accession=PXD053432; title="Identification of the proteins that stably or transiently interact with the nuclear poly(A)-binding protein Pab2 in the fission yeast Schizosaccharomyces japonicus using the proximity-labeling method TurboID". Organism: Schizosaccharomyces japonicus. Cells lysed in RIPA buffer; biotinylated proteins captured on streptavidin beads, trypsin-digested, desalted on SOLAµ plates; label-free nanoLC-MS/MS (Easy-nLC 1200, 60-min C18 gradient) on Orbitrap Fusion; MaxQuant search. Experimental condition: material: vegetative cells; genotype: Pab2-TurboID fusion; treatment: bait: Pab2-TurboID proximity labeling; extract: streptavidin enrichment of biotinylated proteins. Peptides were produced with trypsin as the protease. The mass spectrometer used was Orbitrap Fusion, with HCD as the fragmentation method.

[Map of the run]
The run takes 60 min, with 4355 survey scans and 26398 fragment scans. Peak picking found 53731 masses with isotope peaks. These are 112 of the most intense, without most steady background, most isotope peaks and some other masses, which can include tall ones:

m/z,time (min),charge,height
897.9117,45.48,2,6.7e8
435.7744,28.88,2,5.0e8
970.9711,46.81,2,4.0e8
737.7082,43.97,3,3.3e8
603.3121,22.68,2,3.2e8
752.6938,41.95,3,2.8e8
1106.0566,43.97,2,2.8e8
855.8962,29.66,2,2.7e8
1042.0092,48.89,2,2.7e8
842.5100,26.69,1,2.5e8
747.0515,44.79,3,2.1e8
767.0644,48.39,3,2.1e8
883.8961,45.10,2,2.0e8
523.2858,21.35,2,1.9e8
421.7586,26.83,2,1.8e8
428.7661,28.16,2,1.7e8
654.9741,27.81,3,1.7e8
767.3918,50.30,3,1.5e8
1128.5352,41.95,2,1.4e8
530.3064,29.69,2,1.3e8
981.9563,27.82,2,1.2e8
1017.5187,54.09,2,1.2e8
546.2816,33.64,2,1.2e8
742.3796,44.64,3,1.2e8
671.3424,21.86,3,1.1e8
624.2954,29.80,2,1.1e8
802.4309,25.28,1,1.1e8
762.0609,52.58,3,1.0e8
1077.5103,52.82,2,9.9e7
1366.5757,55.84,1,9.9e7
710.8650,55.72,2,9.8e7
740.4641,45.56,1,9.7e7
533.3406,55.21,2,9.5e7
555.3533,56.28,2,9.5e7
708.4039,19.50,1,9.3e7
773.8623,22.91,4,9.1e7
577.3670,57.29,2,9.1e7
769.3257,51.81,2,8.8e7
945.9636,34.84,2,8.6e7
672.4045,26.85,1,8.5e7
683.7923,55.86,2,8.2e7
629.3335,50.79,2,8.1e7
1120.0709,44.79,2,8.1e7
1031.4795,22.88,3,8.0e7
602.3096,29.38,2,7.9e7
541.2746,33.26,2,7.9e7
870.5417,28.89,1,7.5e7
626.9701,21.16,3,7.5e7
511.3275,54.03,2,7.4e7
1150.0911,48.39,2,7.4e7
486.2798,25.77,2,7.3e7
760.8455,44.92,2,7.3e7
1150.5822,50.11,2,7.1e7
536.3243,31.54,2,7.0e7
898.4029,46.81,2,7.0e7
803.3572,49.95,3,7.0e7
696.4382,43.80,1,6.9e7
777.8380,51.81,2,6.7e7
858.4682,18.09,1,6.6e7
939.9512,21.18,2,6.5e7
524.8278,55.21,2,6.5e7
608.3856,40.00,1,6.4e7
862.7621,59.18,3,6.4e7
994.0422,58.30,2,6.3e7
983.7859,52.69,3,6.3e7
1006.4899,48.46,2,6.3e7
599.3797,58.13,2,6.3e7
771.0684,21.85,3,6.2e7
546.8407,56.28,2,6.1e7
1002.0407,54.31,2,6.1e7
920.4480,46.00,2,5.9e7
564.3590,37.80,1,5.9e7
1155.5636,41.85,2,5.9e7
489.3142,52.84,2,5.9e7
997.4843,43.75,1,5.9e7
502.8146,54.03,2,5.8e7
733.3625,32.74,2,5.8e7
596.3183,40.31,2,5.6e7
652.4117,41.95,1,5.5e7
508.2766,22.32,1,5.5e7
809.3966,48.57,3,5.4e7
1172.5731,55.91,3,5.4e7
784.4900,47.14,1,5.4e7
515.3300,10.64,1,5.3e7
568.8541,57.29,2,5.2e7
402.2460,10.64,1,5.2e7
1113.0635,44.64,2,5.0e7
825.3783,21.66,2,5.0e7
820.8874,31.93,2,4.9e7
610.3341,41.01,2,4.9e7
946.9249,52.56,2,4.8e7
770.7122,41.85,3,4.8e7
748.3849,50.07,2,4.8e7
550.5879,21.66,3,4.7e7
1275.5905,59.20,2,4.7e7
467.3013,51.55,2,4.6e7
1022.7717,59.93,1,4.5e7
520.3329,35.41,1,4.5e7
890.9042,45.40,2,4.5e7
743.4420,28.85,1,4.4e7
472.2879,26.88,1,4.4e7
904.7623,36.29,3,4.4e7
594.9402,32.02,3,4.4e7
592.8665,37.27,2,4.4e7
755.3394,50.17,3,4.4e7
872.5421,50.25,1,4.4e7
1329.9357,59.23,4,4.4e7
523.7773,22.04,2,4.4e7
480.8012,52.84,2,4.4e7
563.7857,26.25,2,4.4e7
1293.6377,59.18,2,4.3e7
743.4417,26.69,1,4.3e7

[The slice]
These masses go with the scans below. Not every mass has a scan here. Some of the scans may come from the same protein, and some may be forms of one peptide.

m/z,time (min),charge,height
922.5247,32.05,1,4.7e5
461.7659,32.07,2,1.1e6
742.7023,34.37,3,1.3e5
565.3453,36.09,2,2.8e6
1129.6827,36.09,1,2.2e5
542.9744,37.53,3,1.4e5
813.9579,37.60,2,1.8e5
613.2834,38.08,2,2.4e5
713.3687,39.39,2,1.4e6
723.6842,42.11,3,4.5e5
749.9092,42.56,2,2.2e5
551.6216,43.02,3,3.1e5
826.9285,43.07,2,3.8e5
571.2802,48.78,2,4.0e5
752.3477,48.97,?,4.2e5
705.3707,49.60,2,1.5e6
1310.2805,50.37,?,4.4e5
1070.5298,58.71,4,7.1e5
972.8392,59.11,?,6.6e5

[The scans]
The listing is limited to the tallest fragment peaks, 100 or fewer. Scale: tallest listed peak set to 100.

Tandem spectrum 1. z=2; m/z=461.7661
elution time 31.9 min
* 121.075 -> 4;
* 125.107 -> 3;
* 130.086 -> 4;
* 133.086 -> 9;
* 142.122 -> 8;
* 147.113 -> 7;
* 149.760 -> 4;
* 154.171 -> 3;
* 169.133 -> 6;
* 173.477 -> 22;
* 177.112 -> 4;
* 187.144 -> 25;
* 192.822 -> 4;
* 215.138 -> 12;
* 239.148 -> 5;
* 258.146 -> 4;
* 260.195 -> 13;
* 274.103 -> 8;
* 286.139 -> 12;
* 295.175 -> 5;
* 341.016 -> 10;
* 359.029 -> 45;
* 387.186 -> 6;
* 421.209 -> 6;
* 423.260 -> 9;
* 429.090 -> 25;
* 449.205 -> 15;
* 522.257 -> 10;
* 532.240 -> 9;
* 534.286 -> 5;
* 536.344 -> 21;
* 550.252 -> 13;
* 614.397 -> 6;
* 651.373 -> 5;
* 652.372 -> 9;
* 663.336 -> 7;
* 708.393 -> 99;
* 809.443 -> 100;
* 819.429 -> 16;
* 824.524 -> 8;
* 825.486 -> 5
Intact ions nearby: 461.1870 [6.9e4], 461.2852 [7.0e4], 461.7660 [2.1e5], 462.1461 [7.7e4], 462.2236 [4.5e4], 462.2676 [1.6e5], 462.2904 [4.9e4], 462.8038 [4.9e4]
Peaks accounted for:
147.113,y1
260.195,y2
423.260,y3
536.344,y4
651.373,y5
708.393,y6
809.443,y7
215.138,b2
387.186,b4
663.336,b6
130.086,y1-NH3
187.144,a2
274.103,TGD internal
286.139,GDL internal
449.205,GDLY internal
Leading candidate: LTGDLYIK
Confidence in the match: confident, 99%
Protein: Cell wall protein Ecm33 (ecm33, B6JVD3)

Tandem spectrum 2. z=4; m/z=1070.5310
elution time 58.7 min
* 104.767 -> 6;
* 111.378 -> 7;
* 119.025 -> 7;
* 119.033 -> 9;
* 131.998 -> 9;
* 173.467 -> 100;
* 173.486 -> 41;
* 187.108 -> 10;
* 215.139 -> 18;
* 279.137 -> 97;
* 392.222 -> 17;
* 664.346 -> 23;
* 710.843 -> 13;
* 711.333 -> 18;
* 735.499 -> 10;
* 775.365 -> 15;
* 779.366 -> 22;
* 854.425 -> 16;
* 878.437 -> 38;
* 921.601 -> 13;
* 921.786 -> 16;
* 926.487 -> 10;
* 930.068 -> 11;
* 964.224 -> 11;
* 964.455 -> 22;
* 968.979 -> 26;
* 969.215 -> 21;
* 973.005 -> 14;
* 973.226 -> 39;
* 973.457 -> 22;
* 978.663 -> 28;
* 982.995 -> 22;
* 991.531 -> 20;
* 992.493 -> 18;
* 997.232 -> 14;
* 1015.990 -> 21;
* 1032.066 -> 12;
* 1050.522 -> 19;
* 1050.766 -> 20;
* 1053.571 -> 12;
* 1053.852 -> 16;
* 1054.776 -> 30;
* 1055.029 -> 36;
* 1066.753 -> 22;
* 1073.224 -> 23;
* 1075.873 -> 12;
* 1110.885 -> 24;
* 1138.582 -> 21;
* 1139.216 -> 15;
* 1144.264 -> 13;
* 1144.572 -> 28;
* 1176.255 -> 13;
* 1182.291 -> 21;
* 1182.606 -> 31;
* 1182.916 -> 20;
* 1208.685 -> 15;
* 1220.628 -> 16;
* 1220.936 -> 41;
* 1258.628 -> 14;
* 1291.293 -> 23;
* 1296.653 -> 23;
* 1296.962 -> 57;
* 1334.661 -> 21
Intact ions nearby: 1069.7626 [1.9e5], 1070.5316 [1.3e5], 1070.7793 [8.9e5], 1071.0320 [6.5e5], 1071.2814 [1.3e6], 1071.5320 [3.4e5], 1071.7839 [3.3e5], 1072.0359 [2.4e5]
Peaks accounted for: no assignments
Leading candidate: none found

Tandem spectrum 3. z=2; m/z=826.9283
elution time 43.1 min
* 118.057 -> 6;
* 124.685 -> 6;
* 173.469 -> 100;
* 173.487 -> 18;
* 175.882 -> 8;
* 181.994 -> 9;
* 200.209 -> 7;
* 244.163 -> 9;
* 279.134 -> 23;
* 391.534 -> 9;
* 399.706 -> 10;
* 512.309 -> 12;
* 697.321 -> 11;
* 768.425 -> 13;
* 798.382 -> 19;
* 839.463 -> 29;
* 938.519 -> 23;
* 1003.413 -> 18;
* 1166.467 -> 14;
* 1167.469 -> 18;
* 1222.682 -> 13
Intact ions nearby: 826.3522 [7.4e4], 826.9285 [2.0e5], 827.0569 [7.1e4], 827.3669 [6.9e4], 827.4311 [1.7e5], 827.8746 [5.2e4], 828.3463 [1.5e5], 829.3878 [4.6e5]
Peaks accounted for:
768.425,y6
839.463,y7
938.519,y8
1222.682,y11
697.321,b7-H2O
Leading candidate: EDVSGNLVALEELHK
Confidence in the match: fairly confident, 90%
Protein: Urease accessory protein UREG (ure7, B6K7G8)

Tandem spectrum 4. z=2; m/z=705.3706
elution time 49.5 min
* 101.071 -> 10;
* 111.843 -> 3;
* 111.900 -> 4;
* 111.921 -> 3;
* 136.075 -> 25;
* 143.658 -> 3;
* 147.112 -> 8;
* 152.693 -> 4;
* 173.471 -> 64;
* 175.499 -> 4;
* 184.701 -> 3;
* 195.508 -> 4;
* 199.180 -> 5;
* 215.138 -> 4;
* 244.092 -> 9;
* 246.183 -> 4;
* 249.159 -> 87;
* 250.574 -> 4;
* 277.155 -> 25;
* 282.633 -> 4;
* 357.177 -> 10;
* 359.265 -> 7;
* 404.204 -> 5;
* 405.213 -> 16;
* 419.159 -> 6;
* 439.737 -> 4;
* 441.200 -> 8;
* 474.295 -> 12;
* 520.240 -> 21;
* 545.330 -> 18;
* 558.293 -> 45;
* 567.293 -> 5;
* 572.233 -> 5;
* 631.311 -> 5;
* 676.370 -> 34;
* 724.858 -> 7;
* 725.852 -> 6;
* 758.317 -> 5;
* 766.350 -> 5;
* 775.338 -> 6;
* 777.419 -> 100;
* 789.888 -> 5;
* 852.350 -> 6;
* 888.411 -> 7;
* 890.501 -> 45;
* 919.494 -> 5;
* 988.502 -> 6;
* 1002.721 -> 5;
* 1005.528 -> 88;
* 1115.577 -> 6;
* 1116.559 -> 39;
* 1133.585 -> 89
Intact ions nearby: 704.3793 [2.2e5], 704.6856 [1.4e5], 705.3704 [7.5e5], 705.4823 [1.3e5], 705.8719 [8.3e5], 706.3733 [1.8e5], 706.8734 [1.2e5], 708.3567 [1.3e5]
Peaks accounted for:
147.112,y1
246.183,y2
359.265,y3
474.295,y4
545.330,y5
676.370,y6
777.419,y7
890.501,y8
1005.528,y9
1133.585,y10
567.293,y10^2
277.155,b2
405.213,b3
520.240,b4
988.502,y9-NH3
1115.577,y10-H2O
1116.559,y10-NH3
558.293,y10-H2O^2
249.159,a2
215.138,IT internal
244.092,QD internal
357.177,IQD internal
419.159,TMAD internal
101.071,imm Q
136.075,imm Y
Leading candidate: YIQDITMADLVK
Confidence in the match: confident, 99%
Protein: Cell wall protein Ecm33 (ecm33, B6JVD3)

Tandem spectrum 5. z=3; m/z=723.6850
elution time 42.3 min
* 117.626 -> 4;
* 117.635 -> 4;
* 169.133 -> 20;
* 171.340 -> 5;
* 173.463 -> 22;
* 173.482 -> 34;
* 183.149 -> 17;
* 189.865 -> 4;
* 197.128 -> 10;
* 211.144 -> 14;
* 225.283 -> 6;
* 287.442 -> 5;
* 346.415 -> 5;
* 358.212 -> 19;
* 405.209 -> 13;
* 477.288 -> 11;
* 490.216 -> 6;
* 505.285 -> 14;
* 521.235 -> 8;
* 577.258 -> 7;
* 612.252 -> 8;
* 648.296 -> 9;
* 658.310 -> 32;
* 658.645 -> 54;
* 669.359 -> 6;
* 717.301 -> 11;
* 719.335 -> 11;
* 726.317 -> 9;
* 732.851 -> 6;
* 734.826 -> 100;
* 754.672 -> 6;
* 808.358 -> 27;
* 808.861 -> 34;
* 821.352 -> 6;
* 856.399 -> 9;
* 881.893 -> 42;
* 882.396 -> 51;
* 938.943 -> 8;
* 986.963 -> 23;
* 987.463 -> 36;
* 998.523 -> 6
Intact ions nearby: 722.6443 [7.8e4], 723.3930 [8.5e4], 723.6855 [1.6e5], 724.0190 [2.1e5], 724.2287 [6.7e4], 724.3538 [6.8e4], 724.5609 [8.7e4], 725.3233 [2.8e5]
Peaks accounted for:
405.209,y4
577.258,y6
648.296,y7
719.335,y8
856.399,y9
521.235,y11^2
734.826,y15^2
808.358,y16^2
881.893,y17^2
986.963,y19^2
658.310,y19^3
197.128,b2
726.317,y15-NH3^2
169.133,a2
358.212,PIF internal
505.285,PIFF internal
658.645,y19^3 isotope
808.861,y16^2 isotope
882.396,y17^2 isotope
987.463,y19^2 isotope
Leading candidate: PVPIFFPQSDNAHAAGN[+0.9840]GSNK
Confidence in the match: fairly confident, 95%
Protein: Urease accessory protein UREG (ure7, B6K7G8)

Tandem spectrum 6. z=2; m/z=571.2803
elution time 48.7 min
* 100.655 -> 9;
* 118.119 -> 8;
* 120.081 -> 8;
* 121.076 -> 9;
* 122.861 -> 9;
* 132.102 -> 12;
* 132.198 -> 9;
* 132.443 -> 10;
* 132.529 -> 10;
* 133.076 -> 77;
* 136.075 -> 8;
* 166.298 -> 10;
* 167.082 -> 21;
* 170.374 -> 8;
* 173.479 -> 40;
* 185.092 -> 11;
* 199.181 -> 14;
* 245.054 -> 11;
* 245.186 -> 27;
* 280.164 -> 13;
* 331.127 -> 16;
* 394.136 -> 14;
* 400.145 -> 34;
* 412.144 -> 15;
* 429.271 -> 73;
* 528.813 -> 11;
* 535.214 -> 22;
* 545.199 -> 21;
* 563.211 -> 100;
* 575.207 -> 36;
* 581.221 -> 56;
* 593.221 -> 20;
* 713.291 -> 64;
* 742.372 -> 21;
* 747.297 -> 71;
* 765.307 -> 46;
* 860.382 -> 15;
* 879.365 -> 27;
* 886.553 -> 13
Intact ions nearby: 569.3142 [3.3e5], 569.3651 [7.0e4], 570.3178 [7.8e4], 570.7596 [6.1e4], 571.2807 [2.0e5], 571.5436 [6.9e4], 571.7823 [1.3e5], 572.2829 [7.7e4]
Peaks accounted for: no assignments
Leading candidate: no confident match

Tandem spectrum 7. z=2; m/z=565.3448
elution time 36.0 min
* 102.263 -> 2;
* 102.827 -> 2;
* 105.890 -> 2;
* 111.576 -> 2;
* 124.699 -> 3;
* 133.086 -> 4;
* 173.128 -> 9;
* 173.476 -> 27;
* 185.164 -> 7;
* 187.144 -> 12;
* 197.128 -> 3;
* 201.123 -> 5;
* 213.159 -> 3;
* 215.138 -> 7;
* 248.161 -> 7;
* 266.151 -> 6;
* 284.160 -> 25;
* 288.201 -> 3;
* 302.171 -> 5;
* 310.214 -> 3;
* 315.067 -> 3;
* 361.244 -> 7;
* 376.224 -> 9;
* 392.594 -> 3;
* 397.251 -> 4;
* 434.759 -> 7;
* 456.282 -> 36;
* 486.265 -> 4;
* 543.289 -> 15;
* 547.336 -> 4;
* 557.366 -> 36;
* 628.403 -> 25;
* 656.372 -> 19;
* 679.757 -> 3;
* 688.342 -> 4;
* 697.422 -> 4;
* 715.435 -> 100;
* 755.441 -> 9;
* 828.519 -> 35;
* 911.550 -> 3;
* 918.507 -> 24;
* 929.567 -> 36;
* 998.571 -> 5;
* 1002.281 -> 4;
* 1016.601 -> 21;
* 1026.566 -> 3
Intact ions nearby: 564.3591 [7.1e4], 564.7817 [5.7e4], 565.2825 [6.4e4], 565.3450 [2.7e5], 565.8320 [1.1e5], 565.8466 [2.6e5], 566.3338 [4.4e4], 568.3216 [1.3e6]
Peaks accounted for:
248.161,y2
361.244,y3
557.366,y5
628.403,y6
715.435,y7
828.519,y8
929.567,y9
1016.601,y10
201.123,b2
302.171,b3
697.422,y7-H2O
911.550,y9-H2O
456.282,y9-H2O^2
284.160,b3-H2O
173.128,a2
185.164,VL-CO internal
187.144,TL-CO internal
197.128,PV internal
213.159,VL internal
215.138,TL internal
310.214,PVL internal
Leading candidate: LSTLSAPVLTK
Confidence in the match: confident, 99%
Protein: Cell wall protein Ecm33 (ecm33, B6JVD3)

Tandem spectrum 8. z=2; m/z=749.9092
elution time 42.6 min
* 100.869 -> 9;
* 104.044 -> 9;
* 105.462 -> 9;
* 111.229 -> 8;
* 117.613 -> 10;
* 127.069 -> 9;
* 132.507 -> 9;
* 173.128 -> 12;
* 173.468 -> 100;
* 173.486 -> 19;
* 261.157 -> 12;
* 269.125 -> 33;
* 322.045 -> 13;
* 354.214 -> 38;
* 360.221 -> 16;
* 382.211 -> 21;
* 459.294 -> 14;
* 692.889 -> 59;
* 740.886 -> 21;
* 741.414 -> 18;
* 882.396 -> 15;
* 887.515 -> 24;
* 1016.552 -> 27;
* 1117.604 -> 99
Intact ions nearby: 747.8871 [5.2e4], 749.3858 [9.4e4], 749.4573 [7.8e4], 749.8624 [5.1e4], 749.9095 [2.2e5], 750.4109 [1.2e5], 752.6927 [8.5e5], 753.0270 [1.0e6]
Peaks accounted for:
261.157,y2
360.221,y3
459.294,y4
887.515,y8
1016.552,y9
1117.604,y10
692.889,y13^2
269.125,b4
382.211,b5
354.214,a5
Leading candidate: GGPGITESDLLVVNK
Confidence in the match: confident, 99%
Protein: Urease accessory protein UREG (ure7, B6K7G8)

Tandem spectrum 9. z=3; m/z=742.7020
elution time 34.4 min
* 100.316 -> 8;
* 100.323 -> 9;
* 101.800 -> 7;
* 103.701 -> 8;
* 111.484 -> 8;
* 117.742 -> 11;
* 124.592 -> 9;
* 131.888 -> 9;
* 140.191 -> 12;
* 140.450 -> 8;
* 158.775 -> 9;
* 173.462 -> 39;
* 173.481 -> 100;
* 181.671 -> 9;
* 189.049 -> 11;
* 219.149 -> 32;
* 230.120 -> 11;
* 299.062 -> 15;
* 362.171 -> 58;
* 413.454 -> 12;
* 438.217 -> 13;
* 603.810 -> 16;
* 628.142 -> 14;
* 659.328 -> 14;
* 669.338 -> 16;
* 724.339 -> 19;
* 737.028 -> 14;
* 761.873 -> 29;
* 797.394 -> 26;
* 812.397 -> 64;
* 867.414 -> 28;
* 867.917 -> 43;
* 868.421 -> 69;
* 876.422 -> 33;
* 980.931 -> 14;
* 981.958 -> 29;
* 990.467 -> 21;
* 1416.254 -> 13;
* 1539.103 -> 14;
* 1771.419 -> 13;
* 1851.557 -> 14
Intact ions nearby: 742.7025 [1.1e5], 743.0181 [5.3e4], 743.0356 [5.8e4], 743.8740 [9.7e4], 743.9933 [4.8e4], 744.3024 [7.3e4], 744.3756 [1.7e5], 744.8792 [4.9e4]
Peaks accounted for:
797.394,y7
868.421,y8
669.338,y12^2
761.873,y14^2
812.397,y15^2
876.422,y16^2
990.467,y18^2
362.171,b3
867.414,y16-H2O^2
981.958,y18-NH3^2
867.917,b16-H2O^2
219.149,a2
737.028,precursor-NH3^3
Leading candidate: VFDIQTGQNQQVAAHDDAIR
Confidence in the match: fairly confident, 90%
Protein: RNA export factor Rae1 (rae1, B6K6P2)

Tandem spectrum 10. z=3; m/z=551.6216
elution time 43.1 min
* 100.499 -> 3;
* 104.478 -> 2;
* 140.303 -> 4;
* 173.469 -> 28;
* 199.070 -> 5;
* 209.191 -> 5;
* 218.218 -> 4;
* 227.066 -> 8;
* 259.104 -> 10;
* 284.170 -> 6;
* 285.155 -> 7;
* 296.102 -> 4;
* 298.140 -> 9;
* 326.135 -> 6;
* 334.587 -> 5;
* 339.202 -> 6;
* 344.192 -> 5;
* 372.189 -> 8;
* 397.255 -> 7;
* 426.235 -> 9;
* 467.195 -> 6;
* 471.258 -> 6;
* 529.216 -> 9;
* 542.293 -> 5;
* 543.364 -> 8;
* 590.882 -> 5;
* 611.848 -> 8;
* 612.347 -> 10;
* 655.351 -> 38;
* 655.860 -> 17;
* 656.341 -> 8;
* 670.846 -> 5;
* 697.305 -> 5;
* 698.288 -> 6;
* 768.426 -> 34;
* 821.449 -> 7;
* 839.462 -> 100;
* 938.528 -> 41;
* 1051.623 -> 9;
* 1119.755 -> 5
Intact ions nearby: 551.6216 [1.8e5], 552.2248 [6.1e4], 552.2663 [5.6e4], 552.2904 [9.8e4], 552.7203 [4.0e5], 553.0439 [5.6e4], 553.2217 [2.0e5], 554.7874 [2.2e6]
The same neutral mass as scan 3, at another charge and at about the same time. Recurring here: scan 3's y6, y7 and y8.
Peaks accounted for:
284.170,y2
397.255,y3
655.351,y5
768.426,y6
839.462,y7
938.528,y8
1051.623,y9
611.848,y11^2
821.449,y7-H2O
227.066,b2-H2O
326.135,b3-H2O
697.305,b7-H2O
698.288,b7-NH3
259.104,SGN internal
285.155,GNL internal
372.189,SGNL internal
612.347,y11^2 isotope
Leading candidate: EDVSGNLVALEELHK
Confidence in the match: confident, 99%
Protein: Urease accessory protein UREG (ure7, B6K7G8)

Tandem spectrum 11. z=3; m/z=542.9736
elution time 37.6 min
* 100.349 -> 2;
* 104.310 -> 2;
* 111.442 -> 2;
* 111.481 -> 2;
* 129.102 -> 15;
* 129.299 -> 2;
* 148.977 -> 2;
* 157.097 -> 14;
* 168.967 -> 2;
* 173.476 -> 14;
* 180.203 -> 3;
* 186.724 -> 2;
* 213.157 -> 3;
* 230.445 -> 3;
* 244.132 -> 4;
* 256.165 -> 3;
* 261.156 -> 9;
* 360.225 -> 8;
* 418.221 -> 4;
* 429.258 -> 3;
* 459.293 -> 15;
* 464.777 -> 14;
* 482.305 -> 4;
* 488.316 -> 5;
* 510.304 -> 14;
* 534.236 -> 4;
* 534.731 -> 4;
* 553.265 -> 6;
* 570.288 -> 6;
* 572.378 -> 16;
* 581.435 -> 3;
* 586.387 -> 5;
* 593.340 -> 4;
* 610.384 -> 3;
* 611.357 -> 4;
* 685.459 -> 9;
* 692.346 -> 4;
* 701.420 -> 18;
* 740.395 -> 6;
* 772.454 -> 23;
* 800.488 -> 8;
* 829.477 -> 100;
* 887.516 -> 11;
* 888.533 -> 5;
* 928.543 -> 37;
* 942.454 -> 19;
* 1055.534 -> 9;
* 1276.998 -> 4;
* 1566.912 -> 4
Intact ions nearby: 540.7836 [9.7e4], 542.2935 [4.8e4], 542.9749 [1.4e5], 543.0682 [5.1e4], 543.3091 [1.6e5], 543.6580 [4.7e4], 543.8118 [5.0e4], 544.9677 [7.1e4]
Compared with scan 8, the neutral mass is about 128.10 Da heavier. Shared peaks include scan 8's y2, y3, y4 and y8. Shifted by that mass: scan 8's b5 to 510.304 (b6 here).
Peaks accounted for:
261.156,y2
360.225,y3
459.293,y4
572.378,y5
685.459,y6
800.488,y7
887.516,y8
510.304,b6
611.357,b7
740.395,b8
942.454,b10
1055.534,b11
129.102,y1-H2O
244.132,y2-NH3
593.340,b7-H2O
Leading candidate: KGGPGITESDLLVVNK
Confidence in the match: confident, 99%
Protein: Urease accessory protein UREG (ure7, B6K7G8)
Probable second peptide in the scan: GVVGADLNVIK, charge 2, m/z 542.82; its peaks: b2 157.097, b3 256.165, y6 701.420, y7 772.454, y8 829.477, y9 928.543

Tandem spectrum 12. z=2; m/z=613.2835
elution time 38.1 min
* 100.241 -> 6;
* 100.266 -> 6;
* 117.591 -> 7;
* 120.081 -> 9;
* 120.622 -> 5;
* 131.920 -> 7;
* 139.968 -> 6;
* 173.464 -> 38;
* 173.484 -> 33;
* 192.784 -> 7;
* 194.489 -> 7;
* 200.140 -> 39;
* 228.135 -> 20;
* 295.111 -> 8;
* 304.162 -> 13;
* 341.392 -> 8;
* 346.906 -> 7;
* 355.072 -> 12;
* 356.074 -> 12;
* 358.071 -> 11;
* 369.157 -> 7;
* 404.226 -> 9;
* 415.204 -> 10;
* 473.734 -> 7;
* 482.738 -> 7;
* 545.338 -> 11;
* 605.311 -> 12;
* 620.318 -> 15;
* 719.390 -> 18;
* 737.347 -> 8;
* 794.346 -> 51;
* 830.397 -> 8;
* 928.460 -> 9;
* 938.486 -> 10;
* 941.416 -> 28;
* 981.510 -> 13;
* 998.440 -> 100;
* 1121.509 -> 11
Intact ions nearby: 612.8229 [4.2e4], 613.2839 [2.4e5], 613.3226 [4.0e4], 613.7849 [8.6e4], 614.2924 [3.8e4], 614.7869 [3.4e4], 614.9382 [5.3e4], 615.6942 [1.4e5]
Peaks accounted for:
304.162,y2
794.346,y7
941.416,y8
998.440,y9
228.135,b2
200.140,a2
120.081,imm F
Leading candidate: NLGFGGNFDER
Confidence in the match: confident, 99%
Protein: Uncharacterized protein (noc12, B6JYV8)

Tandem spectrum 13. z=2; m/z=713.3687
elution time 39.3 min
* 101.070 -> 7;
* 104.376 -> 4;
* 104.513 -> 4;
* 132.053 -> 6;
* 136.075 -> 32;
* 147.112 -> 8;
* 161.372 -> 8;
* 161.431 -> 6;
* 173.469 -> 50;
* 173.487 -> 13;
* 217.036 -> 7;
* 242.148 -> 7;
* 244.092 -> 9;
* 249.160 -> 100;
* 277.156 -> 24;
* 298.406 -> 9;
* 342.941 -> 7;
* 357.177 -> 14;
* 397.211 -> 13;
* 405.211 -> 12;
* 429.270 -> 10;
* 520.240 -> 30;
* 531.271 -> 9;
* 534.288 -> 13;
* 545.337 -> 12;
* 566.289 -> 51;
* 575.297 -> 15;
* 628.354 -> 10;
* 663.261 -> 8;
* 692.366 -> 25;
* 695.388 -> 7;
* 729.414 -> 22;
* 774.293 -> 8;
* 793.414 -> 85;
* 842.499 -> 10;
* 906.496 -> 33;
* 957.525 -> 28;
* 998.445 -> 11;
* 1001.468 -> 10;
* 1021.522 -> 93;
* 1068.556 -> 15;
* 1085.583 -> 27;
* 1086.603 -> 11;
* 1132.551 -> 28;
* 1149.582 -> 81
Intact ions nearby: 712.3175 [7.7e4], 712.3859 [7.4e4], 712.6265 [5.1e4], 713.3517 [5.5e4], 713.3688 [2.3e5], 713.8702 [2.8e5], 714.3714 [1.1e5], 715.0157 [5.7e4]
Relative to scan 4, the neutral mass is about 16.00 Da heavier. Shared peaks include that scan's b2, b3, b4, y1 and y5. Shifted by that mass: that scan's y6 to 692.366, y7 to 793.414, y8 to 906.496, y9 to 1021.522, y10 to 1149.582.
Peaks accounted for:
147.112,y1
545.337,y5
692.366,y6
793.414,y7
397.211,y7^2
906.496,y8
1021.522,y9
1149.582,y10
575.297,y10^2
277.156,b2
405.211,b3
520.240,b4
729.414,y7-CH4SO
842.499,y8-CH4SO
957.525,y9-CH4SO
1085.583,y10-CH4SO
1132.551,y10-NH3
566.289,y10-H2O^2
249.160,a2
244.092,QD internal
357.177,IQD internal
101.070,imm Q
136.075,imm Y
Leading candidate: YIQDITM[+15.9949]ADLVK
Confidence in the match: confident, 99%
Protein: Cell wall protein Ecm33 (ecm33, B6JVD3)

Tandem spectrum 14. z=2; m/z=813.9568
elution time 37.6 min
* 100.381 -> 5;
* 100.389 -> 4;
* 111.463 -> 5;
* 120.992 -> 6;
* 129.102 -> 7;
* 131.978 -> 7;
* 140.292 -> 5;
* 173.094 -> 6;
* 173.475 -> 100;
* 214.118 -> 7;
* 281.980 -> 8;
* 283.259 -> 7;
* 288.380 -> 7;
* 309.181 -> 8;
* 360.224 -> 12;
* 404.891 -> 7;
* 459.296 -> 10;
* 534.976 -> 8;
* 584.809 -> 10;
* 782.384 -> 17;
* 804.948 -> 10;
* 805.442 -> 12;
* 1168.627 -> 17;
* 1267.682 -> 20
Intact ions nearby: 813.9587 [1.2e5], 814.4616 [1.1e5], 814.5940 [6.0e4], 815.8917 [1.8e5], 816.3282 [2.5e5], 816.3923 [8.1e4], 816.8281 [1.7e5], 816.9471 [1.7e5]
Peaks accounted for:
360.224,y3
459.296,y4
1168.627,b12
584.809,b12^2
1267.682,b13
129.102,y1-H2O
804.948,precursor-H2O^2
805.442,precursor-NH3^2
Leading candidate: KGGPGITESDLLVVNK
Confidence in the match: tentative, 60%
Also possible: anything else [tentative, 40%]
Protein: Urease accessory protein UREG (ure7, B6K7G8), if the peptide is right

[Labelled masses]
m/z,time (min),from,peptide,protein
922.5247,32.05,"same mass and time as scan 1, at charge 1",LTGDLYIK,ecm33
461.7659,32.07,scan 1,LTGDLYIK,ecm33
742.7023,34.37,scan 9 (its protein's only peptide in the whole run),VFDIQTGQNQQVAAHDDAIR,rae1 (rests on one peptide)
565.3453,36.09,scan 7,LSTLSAPVLTK,ecm33
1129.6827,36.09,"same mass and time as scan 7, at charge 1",LSTLSAPVLTK,ecm33
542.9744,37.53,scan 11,KGGPGITESDLLVVNK,ure7
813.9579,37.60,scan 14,KGGPGITESDLLVVNK (uncertain),"ure7, if the peptide is right"
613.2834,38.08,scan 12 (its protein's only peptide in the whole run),NLGFGGNFDER,noc12 (rests on one peptide)
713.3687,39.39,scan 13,YIQDITM[+15.9949]ADLVK,ecm33
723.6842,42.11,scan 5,PVPIFFPQSDNAHAAGN[+0.9840]GSNK,ure7
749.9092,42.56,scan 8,GGPGITESDLLVVNK,ure7
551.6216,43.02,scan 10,EDVSGNLVALEELHK,ure7
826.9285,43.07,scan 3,EDVSGNLVALEELHK,ure7
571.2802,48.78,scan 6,unassigned,-
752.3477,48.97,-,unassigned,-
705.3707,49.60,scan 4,YIQDITMADLVK,ecm33
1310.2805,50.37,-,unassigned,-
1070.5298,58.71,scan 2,unassigned,-
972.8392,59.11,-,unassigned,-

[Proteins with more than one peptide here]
- Scans 1, 4, 7 and 13: 3 peptides of Cell wall protein Ecm33 (ecm33, B6JVD3). These scans cover residues 49-56, 109-119 and 174-185 of its 424 residues.
- Scans 3, 5, 8, 10 and 11: 4 peptides of Urease accessory protein UREG (ure7, B6K7G8). These scans cover residues 2-22, 159-173 and 216-231 of its 290 residues. Scan 14 may belong here too.